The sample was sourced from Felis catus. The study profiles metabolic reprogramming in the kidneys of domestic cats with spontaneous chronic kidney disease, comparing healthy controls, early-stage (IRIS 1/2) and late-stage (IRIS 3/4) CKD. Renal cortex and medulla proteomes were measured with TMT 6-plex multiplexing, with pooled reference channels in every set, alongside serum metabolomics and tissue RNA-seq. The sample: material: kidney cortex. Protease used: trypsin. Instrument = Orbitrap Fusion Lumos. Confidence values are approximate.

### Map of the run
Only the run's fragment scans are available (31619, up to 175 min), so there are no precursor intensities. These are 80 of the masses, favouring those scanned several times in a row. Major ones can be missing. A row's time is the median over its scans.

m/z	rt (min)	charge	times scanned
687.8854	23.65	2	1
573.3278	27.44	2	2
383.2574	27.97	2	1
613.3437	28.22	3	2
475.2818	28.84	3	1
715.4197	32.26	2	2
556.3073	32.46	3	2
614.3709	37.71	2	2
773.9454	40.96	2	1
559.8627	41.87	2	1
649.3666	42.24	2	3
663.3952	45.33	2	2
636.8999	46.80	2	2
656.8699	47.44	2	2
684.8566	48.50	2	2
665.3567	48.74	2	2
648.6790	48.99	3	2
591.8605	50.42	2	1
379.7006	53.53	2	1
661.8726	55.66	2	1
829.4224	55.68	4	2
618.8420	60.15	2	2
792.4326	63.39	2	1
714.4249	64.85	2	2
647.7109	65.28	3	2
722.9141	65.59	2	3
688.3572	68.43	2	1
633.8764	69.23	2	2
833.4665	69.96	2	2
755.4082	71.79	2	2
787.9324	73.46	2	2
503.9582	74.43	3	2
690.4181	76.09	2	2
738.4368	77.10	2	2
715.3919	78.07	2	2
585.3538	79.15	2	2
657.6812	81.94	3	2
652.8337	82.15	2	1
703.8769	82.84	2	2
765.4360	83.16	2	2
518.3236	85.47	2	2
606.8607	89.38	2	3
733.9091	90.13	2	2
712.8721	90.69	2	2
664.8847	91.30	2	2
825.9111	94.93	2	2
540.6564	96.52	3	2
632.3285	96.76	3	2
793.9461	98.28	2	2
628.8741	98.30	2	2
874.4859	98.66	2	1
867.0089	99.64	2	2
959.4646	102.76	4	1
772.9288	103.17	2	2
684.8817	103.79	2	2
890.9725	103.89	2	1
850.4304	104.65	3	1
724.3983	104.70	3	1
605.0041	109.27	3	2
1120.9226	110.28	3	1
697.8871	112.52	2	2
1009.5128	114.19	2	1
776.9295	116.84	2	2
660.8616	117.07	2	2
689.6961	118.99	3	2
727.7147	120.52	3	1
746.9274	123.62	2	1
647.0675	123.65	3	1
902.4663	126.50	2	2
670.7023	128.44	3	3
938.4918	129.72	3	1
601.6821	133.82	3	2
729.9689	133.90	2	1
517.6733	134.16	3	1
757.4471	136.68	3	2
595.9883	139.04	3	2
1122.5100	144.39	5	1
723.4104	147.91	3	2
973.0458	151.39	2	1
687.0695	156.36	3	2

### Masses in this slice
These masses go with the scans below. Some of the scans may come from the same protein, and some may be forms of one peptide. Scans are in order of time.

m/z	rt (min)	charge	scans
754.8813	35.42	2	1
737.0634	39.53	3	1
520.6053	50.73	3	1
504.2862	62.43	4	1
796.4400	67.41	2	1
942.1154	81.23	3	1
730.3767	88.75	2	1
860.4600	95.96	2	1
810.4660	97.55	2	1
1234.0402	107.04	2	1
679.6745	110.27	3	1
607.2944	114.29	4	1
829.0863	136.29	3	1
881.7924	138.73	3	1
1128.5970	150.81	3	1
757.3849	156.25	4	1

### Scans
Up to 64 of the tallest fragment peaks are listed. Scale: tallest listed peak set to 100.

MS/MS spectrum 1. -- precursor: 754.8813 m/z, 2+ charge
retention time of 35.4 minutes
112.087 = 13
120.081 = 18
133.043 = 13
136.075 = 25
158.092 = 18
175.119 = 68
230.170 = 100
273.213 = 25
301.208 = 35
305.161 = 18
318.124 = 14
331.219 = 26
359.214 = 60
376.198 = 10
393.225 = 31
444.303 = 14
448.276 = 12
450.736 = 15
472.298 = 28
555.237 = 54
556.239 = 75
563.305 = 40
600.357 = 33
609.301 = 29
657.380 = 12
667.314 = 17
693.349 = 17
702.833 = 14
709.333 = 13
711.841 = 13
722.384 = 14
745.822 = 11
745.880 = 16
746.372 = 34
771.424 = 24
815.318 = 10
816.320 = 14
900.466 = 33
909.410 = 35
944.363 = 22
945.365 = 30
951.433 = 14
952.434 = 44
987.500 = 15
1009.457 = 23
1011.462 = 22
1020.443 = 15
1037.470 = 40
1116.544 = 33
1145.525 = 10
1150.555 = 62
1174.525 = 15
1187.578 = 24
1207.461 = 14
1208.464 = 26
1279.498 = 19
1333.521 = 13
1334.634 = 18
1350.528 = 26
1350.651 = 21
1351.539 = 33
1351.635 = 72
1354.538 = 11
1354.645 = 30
Call: [TMT6plex]-EIQGNESEAFR [confident, 99%]
Source protein: Villin-1 (VIL1, A0ABI7YPH3)
Fragment ions:
- R-NH3 immonium, 112.087
- F immonium, 120.081
- y1-NH3, 158.092
- y1, 175.119
- cleaved tag, 230.170
- y2-NH3, 305.161
- a1, 331.219
- b1, 359.214
- y3-NH3, 376.198
- y3, 393.225
- a2, 444.303
- b2, 472.298
- b3, 600.357
- y5, 609.301
- b4, 657.380
- prec-H2O++, 745.880
- prec-NH3++, 746.372
- b5, 771.424
- b6, 900.466
- y8, 909.410
- b7, 987.500
- y9-NH3, 1020.443
- y9, 1037.470
- b8, 1116.544
- y10, 1150.555
- b9, 1187.578

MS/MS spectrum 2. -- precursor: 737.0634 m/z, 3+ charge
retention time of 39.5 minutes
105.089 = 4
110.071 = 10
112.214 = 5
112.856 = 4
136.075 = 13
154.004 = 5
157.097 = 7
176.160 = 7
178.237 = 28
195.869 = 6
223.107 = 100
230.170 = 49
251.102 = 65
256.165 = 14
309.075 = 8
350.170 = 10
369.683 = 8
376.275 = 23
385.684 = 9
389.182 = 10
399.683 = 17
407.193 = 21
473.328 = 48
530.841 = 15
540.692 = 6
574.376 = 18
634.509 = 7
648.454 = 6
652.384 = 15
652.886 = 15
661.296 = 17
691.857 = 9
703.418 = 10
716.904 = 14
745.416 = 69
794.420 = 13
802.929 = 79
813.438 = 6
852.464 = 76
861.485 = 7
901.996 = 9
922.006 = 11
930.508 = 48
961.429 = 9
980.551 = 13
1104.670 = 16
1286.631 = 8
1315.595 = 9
Call: SYVGVVDGENEK[TMT6plex]ETPK[TMT6plex] [confident, 99%]
Source protein: Villin-1 (VIL1, A0ABI7YPH3)
Fragment ions:
- Y immonium, 136.075
- VG internal, 157.097
- a2, 223.107
- cleaved tag, 230.170
- b2, 251.102
- VGV internal, 256.165
- b3, 350.170
- y1, 376.275
- b4-H2O, 389.182
- b4, 407.193
- y2, 473.328
- y5++, 530.841
- y3, 574.376
- y7++, 652.384
- y7++ M+1, 652.886
- y4, 703.418
- y8++, 716.904
- y9++, 745.416
- y10-NH3++, 794.420
- y10++, 802.929
- y11++, 852.464
- y12++, 901.996
- y13++, 930.508

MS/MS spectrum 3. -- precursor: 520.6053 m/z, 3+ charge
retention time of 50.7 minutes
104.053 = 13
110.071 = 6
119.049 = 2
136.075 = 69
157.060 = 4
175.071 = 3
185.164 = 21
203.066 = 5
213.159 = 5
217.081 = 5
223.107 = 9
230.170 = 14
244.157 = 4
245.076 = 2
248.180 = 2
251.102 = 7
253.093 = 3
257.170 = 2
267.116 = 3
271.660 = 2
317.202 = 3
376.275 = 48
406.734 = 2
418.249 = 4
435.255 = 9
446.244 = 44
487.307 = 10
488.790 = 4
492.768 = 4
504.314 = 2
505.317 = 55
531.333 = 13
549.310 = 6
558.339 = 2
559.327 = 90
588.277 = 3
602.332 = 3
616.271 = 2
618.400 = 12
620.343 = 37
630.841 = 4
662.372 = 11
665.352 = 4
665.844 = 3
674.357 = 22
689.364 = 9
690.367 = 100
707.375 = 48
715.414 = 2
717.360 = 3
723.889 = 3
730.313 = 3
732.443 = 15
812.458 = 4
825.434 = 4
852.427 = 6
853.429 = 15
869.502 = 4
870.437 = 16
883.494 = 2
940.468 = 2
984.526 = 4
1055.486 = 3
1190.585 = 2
Call: [TMT6plex]-SEIMYSDEK[TMT6plex] [confident, 99%]
Source protein: Alpha-1-acid glycoprotein (ORM1, A0ABI7WZE4)
Fragment ions:
- M immonium, 104.053
- Y immonium, 136.075
- SD-CO internal, 175.071
- SD internal, 203.066
- DE-CO internal, 217.081
- YS-CO internal, 223.107
- cleaved tag, 230.170
- y2-H2O++, 244.157
- DE internal, 245.076
- YS internal, 251.102
- b1, 317.202
- y1, 376.275
- a2, 418.249
- b2, 446.244
- y2-H2O, 487.307
- y2, 505.317
- a3, 531.333
- b3, 559.327
- y3-H2O, 602.332
- y3, 620.343
- a4, 662.372
- y4-H2O, 689.364
- b4, 690.367
- y4, 707.375
- a5, 825.434
- y5-H2O, 852.427
- b5, 853.429
- y5, 870.437
- b6, 940.468
- b7, 1055.486

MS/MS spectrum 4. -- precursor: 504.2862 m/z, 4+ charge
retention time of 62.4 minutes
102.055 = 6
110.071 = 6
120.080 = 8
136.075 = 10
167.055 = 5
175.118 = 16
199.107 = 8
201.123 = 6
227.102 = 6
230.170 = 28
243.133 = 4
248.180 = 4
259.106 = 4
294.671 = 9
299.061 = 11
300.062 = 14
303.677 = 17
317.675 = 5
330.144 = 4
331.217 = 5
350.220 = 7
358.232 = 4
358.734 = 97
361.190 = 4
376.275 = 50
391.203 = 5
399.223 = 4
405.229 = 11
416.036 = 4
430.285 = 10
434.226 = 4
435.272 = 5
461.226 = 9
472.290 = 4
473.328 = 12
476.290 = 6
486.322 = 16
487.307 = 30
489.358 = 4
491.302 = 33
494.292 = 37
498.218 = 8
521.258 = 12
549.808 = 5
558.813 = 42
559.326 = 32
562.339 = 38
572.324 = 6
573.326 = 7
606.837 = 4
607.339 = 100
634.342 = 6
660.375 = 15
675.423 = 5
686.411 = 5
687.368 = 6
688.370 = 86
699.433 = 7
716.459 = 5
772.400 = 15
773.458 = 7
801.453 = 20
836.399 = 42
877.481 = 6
Call: [TMT6plex]-TVEELPEGVDPSRK[TMT6plex] [confident, 99%]
Source protein: Villin-1 (VIL1, A0ABI7YPH3)
Fragment ions:
- E immonium, 102.055
- PE-CO internal, 199.107
- PE internal, 227.102
- cleaved tag, 230.170
- EL internal, 243.133
- b1, 331.217
- y4-NH3++, 350.220
- y4++, 358.734
- y1, 376.275
- y9+++, 405.229
- b2, 430.285
- y7++, 494.292
- PEGVD internal, 498.218
- y8-H2O++, 549.808
- y8++, 558.813
- b3, 559.326
- y9++, 607.339
- a4, 660.375
- b4, 688.370
- y4-NH3, 699.433
- y4, 716.459
- a5, 773.458
- b5, 801.453

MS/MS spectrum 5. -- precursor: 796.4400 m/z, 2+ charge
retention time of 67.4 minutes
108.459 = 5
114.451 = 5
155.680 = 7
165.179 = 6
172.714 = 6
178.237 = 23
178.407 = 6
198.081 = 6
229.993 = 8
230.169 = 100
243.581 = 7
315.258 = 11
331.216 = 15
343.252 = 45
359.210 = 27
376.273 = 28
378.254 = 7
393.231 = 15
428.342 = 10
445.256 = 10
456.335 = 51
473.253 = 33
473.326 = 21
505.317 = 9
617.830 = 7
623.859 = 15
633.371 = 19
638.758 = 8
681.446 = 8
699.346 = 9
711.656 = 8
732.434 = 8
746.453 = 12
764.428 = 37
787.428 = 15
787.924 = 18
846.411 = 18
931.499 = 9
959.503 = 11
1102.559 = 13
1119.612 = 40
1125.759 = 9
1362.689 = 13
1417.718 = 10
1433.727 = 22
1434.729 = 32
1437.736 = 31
Call: [TMT6plex]-ENPEFLQEK[TMT6plex] [confident, 99%]
Source protein: Pitrilysin metalloproteinase 1 (PITRM1, A0ABI7Z466)
Fragment ions:
- cleaved tag, 230.169
- a1, 331.216
- b1, 359.210
- y1, 376.273
- a2, 445.256
- b2, 473.253
- y2, 505.317
- y3, 633.371
- b4, 699.346
- y4, 746.453
- prec-H2O++, 787.428
- prec-NH3++, 787.924
- b5, 846.411
- a6, 931.499
- b6, 959.503
- y7, 1119.612

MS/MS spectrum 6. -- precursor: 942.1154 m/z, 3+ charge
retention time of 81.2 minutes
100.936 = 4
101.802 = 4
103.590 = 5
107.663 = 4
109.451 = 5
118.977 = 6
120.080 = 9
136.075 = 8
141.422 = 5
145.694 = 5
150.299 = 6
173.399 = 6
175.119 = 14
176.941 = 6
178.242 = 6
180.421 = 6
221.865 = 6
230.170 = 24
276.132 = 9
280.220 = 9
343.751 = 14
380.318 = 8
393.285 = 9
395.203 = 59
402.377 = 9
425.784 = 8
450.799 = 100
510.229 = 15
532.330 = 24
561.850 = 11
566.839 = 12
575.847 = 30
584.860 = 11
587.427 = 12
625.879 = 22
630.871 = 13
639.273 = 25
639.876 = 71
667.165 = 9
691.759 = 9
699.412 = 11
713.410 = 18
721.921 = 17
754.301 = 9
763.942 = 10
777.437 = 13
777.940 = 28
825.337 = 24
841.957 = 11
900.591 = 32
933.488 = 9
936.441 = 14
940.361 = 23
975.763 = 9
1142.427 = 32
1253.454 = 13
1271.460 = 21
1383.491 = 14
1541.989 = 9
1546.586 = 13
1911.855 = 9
Call: [TMT6plex]-K[TMT6plex]VVDYSQFQESDDADEDYGR [confident, 99%]
Source protein: Nuclear casein kinase and cyclin dependent kinase substrate 1 (NUCKS1, A0ABI7XUI0)
Fragment ions:
- F immonium, 120.080
- Y immonium, 136.075
- y1, 175.119
- cleaved tag, 230.170
- QF internal, 276.132
- b2++, 343.751
- b3++, 393.285
- y3, 395.203
- b4++, 450.799
- y4, 510.229
- b5++, 532.330
- b6-H2O++, 566.839
- b6++, 575.847
- b1, 587.427
- b7-H2O++, 630.871
- y5, 639.273
- b7++, 639.876
- b8++, 713.410
- y6, 754.301
- b9++, 777.437
- y7, 825.337
- b10++, 841.957
- b4, 900.591
- prec-NH3+++, 936.441
- y8, 940.361
- y10, 1142.427
- y11-H2O, 1253.454
- y11, 1271.460
- y13, 1546.586

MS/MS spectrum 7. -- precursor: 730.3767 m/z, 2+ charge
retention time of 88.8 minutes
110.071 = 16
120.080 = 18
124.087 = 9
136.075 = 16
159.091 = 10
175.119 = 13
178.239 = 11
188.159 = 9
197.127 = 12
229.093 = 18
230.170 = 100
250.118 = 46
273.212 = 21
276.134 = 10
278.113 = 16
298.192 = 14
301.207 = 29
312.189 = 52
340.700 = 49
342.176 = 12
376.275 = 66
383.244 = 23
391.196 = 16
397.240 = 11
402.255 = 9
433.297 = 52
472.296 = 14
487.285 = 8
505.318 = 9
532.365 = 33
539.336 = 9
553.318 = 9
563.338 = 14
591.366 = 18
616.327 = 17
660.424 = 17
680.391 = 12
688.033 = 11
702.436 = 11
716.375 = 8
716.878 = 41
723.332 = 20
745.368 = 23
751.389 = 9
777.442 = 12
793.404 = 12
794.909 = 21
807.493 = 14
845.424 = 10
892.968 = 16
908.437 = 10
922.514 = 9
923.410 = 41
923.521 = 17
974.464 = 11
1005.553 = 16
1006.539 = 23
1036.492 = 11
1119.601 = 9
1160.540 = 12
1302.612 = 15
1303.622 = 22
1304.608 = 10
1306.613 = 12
Call: none found

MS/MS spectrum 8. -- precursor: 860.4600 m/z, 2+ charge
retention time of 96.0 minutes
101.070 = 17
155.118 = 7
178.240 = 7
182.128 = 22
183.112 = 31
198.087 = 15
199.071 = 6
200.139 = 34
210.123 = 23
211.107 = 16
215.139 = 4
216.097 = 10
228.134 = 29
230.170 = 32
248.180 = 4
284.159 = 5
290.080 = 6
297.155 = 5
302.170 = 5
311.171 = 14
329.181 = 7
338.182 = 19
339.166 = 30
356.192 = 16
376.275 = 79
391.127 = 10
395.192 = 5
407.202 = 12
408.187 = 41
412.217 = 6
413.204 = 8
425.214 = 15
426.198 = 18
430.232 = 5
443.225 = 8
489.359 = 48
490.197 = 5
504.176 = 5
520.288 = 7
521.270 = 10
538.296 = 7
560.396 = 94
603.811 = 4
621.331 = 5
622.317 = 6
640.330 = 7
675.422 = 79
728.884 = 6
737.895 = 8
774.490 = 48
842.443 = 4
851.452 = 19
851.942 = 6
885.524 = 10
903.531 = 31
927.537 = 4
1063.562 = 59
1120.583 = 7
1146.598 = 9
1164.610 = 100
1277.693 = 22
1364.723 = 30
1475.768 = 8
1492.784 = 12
Call: QVQSLTC[Carbamidomethyl]EVDALK[TMT6plex] [confident, 99%]
Source protein: Vimentin (VIM, A0ABI7YXG4)
Fragment ions:
- a1, 101.070
- QS-H2O internal, 198.087
- a2, 200.139
- b2-H2O, 210.123
- b2-NH3, 211.107
- LT internal, 215.139
- QS internal, 216.097
- b2, 228.134
- cleaved tag, 230.170
- SLT-H2O internal, 284.159
- C[Carbamidomethyl]E internal, 290.080
- SLT internal, 302.170
- QSL-H2O internal, 311.171
- QSL internal, 329.181
- b3-H2O, 338.182
- b3-NH3, 339.166
- b3, 356.192
- y1, 376.275
- TC[Carbamidomethyl]E internal, 391.127
- b4-H2O, 425.214
- b4-NH3, 426.198
- QSLT internal, 430.232
- b4, 443.225
- y2, 489.359
- TC[Carbamidomethyl]EV internal, 490.197
- C[Carbamidomethyl]EVD internal, 504.176
- b5-H2O, 538.296
- y3, 560.396
- b6-NH3, 640.330
- y4, 675.422
- y11-H2O++, 737.895
- y5, 774.490
- prec-H2O++, 851.452
- prec-NH3++, 851.942
- y6-H2O, 885.524
- y6, 903.531
- y7, 1063.562
- y8-H2O, 1146.598
- y8, 1164.610
- y9, 1277.693
- y10, 1364.723
- y11-NH3, 1475.768
- y11, 1492.784

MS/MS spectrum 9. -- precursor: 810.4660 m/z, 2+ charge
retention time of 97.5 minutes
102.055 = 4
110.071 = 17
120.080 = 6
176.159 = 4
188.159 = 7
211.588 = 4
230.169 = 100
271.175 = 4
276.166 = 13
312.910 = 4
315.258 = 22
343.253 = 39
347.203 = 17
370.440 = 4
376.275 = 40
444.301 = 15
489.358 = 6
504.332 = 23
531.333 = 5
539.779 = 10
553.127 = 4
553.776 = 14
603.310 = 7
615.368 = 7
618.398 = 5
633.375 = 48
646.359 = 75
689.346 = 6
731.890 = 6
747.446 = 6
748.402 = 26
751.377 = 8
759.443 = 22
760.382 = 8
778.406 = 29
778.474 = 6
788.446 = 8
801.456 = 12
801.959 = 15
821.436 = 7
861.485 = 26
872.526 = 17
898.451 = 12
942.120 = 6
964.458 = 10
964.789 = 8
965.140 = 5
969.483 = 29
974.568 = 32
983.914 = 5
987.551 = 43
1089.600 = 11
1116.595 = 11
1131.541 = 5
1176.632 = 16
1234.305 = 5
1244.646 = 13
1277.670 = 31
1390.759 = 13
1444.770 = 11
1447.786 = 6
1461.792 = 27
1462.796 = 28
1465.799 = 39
Call: [TMT6plex]-LTSDIIDEQK[TMT6plex] [confident, 99%]
Source protein: N-ribosyldihydronicotinamide:quinone dehydrogenase 2 (NQO2, A0ABI7XSZ0)
Fragment ions:
- E immonium, 102.055
- cleaved tag, 230.169
- a1, 315.258
- b1, 343.253
- y1, 376.275
- b2, 444.301
- y2, 504.332
- b3, 531.333
- y3-H2O, 615.368
- y3, 633.375
- b4, 646.359
- y4, 748.402
- b5, 759.443
- prec-H2O++, 801.456
- prec-H2O++ M+1, 801.959
- y5, 861.485
- b6, 872.526
- y6, 974.568
- b7, 987.551
- y7, 1089.600
- b8, 1116.595
- y8, 1176.632
- b9, 1244.646
- y9, 1277.670

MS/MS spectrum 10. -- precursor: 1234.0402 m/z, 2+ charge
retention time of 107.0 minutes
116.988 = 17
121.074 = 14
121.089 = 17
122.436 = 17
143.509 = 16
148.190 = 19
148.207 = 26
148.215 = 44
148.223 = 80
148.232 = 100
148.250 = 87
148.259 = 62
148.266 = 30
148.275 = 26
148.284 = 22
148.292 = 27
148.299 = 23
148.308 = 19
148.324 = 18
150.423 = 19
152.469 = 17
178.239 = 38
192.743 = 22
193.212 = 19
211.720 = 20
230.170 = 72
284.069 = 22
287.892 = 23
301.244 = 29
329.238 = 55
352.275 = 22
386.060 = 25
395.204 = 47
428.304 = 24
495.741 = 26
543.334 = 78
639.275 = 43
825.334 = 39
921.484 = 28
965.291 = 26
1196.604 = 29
Compared with scan 6, the neutral mass is about 357.26 Da lighter. Recurring here: that scan's y3, y5 and y7. Moved by the same mass: that scan's b4 to 543.334 (b3 here).
Call: [TMT6plex]-VVDYSQFQESDDADEDYGR [probable, 90%]
Source protein: Nuclear casein kinase and cyclin dependent kinase substrate 1 (NUCKS1, A0ABI7XUI0)
Fragment ions:
- cleaved tag, 230.170
- a1, 301.244
- b1, 329.238
- y3, 395.204
- b2, 428.304
- b3, 543.334
- y5, 639.275
- y7, 825.334
- b6, 921.484
- b8, 1196.604

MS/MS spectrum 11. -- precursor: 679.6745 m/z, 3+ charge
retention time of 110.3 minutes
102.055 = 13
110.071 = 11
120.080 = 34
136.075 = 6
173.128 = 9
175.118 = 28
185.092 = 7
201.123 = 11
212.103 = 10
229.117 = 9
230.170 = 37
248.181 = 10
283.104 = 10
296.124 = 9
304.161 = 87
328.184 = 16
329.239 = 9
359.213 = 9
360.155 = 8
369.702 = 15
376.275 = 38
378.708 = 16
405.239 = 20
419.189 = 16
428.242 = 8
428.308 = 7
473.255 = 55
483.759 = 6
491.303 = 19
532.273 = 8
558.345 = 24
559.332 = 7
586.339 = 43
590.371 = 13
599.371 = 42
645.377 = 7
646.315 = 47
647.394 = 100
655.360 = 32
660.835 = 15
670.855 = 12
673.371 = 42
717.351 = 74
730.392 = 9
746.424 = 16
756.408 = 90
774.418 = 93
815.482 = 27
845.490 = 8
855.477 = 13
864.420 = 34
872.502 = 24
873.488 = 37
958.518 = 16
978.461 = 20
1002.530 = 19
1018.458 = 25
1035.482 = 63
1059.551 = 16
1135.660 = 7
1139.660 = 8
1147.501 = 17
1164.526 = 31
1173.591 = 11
Call: [TMT6plex]-ENLSTVEGNFANIDER [confident, 99%]
Source protein: Dynactin subunit 2 (DCTN2, A0ABI7YXV2)
Fragment ions:
- E immonium, 102.055
- F immonium, 120.080
- LS-CO internal, 173.128
- y1, 175.118
- LS internal, 201.123
- VE internal, 229.117
- cleaved tag, 230.170
- y2, 304.161
- b1, 359.213
- y3, 419.189
- b2, 473.255
- y4, 532.273
- a3, 558.345
- b3, 586.339
- a4, 645.377
- y5, 646.315
- b4-H2O, 655.360
- b4, 673.371
- y6, 717.351
- a5, 746.424
- b5-H2O, 756.408
- b5, 774.418
- a6, 845.490
- b6-H2O, 855.477
- y7, 864.420
- b6, 873.488
- y8, 978.461
- b7, 1002.530
- y9-NH3, 1018.458
- y9, 1035.482
- b8, 1059.551
- y10-NH3, 1147.501
- y10, 1164.526
- b9, 1173.591

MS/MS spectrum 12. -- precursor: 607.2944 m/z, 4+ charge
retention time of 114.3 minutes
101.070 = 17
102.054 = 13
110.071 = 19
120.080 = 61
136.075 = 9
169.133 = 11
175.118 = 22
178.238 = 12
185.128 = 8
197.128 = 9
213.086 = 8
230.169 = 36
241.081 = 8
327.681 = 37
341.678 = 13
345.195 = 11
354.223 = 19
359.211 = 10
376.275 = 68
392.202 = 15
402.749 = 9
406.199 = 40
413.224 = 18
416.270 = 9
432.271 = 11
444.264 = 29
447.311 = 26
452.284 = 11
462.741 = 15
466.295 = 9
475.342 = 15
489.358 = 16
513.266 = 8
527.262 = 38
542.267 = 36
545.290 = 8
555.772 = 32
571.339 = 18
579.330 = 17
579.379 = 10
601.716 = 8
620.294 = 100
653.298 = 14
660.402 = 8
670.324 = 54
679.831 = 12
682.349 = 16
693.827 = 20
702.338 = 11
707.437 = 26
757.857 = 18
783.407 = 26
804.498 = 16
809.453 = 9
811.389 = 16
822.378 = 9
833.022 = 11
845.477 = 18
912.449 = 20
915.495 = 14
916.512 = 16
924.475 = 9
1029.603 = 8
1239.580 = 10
Call: [TMT6plex]-EWHELEGEFQELQETHR [confident, 99%]
Source protein: Transmembrane protein 120B (TMEM120B, A0ABI7Z250)
Fragment ions:
- Q immonium, 101.070
- E immonium, 102.054
- H immonium, 110.071
- F immonium, 120.080
- y1, 175.118
- cleaved tag, 230.169
- b3++, 341.678
- b1, 359.211
- b4++, 406.199
- y3, 413.224
- b5++, 462.741
- b6++, 527.262
- y4, 542.267
- b2, 545.290
- b7++, 555.772
- b8++, 620.294
- y5-NH3, 653.298
- y5, 670.324
- b3, 682.349
- b9++, 693.827
- b10++, 757.857
- y6, 783.407
- b4, 811.389
- b11++, 822.378
- y7, 912.449
- b5, 924.475
- b8, 1239.580

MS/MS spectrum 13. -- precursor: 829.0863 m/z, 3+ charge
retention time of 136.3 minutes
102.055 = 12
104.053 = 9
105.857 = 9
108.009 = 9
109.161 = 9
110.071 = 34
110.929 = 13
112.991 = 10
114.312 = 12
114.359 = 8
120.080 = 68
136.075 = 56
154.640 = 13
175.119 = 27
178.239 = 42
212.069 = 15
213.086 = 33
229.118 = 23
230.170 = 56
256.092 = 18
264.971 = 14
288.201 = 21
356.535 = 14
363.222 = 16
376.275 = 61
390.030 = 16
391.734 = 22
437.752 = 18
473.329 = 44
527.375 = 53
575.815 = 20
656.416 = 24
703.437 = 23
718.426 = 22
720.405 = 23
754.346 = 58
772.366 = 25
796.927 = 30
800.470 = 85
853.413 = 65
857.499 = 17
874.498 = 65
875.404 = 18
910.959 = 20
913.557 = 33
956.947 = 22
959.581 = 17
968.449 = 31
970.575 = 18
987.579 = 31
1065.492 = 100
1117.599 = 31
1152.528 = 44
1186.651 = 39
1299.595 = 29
Call: [TMT6plex]-ALIESGLGTDFSPDVGYNGSTR [confident, 99%]
Source protein: Pitrilysin metalloproteinase 1 (PITRM1, A0ABI7Z466)
Fragment ions:
- E immonium, 102.055
- F immonium, 120.080
- Y immonium, 136.075
- y1, 175.119
- PD internal, 213.086
- cleaved tag, 230.170
- b3, 527.375
- b4, 656.416
- y7, 754.346
- b6, 800.470
- y8, 853.413
- b7, 913.557
- y9, 968.449
- b8, 970.575
- y10, 1065.492
- y11, 1152.528
- b10, 1186.651
- y12, 1299.595

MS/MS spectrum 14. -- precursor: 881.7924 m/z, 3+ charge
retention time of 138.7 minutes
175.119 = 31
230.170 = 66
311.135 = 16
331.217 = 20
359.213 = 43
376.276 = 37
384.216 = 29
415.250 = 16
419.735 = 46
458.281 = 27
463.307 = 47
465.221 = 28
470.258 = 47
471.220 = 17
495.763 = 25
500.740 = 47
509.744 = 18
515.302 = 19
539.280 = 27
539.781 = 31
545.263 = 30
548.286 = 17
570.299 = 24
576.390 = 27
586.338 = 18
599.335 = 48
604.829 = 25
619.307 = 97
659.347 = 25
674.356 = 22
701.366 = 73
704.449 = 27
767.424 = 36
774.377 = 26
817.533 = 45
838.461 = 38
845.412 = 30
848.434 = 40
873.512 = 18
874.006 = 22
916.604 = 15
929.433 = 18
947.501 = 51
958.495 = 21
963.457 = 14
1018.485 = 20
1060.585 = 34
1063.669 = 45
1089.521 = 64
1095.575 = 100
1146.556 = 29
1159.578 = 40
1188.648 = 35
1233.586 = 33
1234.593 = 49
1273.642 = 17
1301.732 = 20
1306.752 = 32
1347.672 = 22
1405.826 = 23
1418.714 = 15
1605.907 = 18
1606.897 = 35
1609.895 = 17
Call: [TMT6plex]-NAPSPAATSSLAISGMIADEVQQR [confident, 99%]
Source protein: L-2-hydroxyglutarate dehydrogenase, mitochondrial (L2HGDH, A0ABI7WK43)
Fragment ions:
- y1, 175.119
- cleaved tag, 230.170
- b2, 415.250
- b4, 599.335
- y5, 659.347
- b6, 767.424
- y6, 774.377
- b7, 838.461
- y7, 845.412
- y8, 958.495
- y10, 1146.556
- y11, 1233.586
- y11 M+1, 1234.593

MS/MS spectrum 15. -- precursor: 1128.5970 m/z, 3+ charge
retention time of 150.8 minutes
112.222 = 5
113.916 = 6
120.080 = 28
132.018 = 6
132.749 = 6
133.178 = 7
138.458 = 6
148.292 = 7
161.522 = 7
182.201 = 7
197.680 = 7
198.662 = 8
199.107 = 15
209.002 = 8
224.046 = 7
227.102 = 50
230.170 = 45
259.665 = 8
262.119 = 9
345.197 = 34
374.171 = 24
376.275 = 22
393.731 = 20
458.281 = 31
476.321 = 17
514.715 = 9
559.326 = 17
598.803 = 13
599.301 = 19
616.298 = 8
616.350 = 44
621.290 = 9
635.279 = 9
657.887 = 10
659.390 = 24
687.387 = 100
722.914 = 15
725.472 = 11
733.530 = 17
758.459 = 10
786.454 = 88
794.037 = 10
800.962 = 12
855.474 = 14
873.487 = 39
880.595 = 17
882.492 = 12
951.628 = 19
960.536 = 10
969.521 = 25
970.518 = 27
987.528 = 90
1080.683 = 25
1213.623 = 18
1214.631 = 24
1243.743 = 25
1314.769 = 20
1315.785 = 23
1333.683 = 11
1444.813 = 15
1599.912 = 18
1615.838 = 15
Call: [TMT6plex]-DITGAVSNPEFFNYGVEAYEAFK[TMT6plex]K[TMT6plex] [confident, 99%]
Source protein: N-ribosyldihydronicotinamide:quinone dehydrogenase 2 (NQO2, A0ABI7XSZ0)
Fragment ions:
- F immonium, 120.080
- PE-CO internal, 199.107
- PE internal, 227.102
- cleaved tag, 230.170
- FN internal, 262.119
- b1, 345.197
- PEF internal, 374.171
- y1, 376.275
- b2, 458.281
- y4++, 476.321
- b3, 559.326
- b4, 616.350
- PEFFN internal, 635.279
- y7++, 657.887
- a5, 659.390
- b5, 687.387
- y2, 733.530
- a6, 758.459
- b6, 786.454
- b7-H2O, 855.474
- b7, 873.487
- y3, 880.595
- y4, 951.628
- b8-H2O, 969.521
- b8-H2O M+1, 970.518
- b8, 987.528
- y5, 1080.683
- b10, 1213.623
- b10 M+1, 1214.631
- y6, 1243.743
- y7, 1314.769
- y10, 1599.912

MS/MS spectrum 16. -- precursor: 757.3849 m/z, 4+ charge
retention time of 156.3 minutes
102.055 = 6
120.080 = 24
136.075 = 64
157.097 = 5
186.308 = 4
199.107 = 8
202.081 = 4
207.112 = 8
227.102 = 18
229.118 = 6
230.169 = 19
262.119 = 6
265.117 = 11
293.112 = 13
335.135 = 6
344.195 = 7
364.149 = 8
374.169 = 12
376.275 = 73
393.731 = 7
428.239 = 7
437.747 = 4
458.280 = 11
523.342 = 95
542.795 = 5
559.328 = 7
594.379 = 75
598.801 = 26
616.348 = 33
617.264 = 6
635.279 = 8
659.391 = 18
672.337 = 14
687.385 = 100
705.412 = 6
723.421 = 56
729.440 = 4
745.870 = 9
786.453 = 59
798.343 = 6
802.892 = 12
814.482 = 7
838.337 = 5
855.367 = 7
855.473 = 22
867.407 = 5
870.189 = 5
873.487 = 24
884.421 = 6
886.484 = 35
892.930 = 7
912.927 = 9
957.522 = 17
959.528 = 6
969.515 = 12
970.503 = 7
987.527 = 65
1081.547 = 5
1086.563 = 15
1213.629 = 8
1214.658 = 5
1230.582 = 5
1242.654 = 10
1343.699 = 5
Compared with scan 15, the neutral mass is about 357.26 Da lighter. Recurring here: that scan's b3, b4, b5, b6, b7, b8, b10 and y1. Shifted by that mass: scan 15's y3 to 523.342 (y2 here), y4 to 594.379 (y3 here), y5 to 723.421 (y4 here), y6 to 886.484 (y5 here), y7 to 957.522 (y6 here).
Call: [TMT6plex]-DITGAVSNPEFFNYGVEAYEAFK[TMT6plex] [confident, 99%]
Source protein: N-ribosyldihydronicotinamide:quinone dehydrogenase 2 (NQO2, A0ABI7XSZ0)
Fragment ions:
- E immonium, 102.055
- F immonium, 120.080
- Y immonium, 136.075
- GV internal, 157.097
- PE-CO internal, 199.107
- SN internal, 202.081
- PE internal, 227.102
- VE internal, 229.118
- cleaved tag, 230.169
- FN internal, 262.119
- YE-CO internal, 265.117
- YE internal, 293.112
- NYG internal, 335.135
- EAY internal, 364.149
- PEF internal, 374.169
- y1, 376.275
- b2, 458.280
- y2, 523.342
- b3, 559.328
- y3, 594.379
- b4, 616.348
- PEFFN internal, 635.279
- a5, 659.391
- b5, 687.385
- y4-H2O, 705.412
- y4, 723.421
- b6, 786.453
- PEFFNY internal, 798.343
- b7-H2O, 855.473
- b7, 873.487
- y5, 886.484
- y6, 957.522
- a8, 959.528
- b8-H2O, 969.515
- b8-NH3, 970.503
- b8, 987.527
- y7, 1086.563
- b10, 1213.629
- y9, 1242.654

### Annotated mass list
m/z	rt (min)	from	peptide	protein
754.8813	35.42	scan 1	[TMT6plex]-EIQGNESEAFR	VIL1
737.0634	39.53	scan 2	SYVGVVDGENEK[TMT6plex]ETPK[TMT6plex]	VIL1
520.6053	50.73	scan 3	[TMT6plex]-SEIMYSDEK[TMT6plex]	ORM1
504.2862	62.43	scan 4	[TMT6plex]-TVEELPEGVDPSRK[TMT6plex]	VIL1
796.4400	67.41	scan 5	[TMT6plex]-ENPEFLQEK[TMT6plex]	PITRM1
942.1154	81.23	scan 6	[TMT6plex]-K[TMT6plex]VVDYSQFQESDDADEDYGR	NUCKS1
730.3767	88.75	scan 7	no label	-
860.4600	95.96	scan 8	QVQSLTC[Carbamidomethyl]EVDALK[TMT6plex]	VIM
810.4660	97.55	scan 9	[TMT6plex]-LTSDIIDEQK[TMT6plex]	NQO2
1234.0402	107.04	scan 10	[TMT6plex]-VVDYSQFQESDDADEDYGR	NUCKS1
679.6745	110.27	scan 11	[TMT6plex]-ENLSTVEGNFANIDER	DCTN2
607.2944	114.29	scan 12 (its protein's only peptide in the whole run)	[TMT6plex]-EWHELEGEFQELQETHR	TMEM120B (rests on one peptide)
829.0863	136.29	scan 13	[TMT6plex]-ALIESGLGTDFSPDVGYNGSTR	PITRM1
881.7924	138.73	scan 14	[TMT6plex]-NAPSPAATSSLAISGMIADEVQQR	L2HGDH
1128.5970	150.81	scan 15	[TMT6plex]-DITGAVSNPEFFNYGVEAYEAFK[TMT6plex]K[TMT6plex]	NQO2
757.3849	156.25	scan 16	[TMT6plex]-DITGAVSNPEFFNYGVEAYEAFK[TMT6plex]	NQO2

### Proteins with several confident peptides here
- Scans 1, 2 and 4: 3 peptides of Villin-1 (VIL1, A0ABI7YPH3). These scans cover residues 98-108, 206-221 and 776-789 of its 827 residues.
- Scans 5 and 13: 2 peptides of Pitrilysin metalloproteinase 1 (PITRM1, A0ABI7Z466). These scans cover residues 362-383 and 478-486 of its 1038 residues.
- Scans 6 and 10: 2 peptides of Nuclear casein kinase and cyclin dependent kinase substrate 1 (NUCKS1, A0ABI7XUI0). These scans cover residues 9-28 of its 243 residues.
- Scans 9, 15 and 16: 3 peptides of N-ribosyldihydronicotinamide:quinone dehydrogenase 2 (NQO2, A0ABI7XSZ0). These scans cover residues 55-78 and 81-90 of its 231 residues.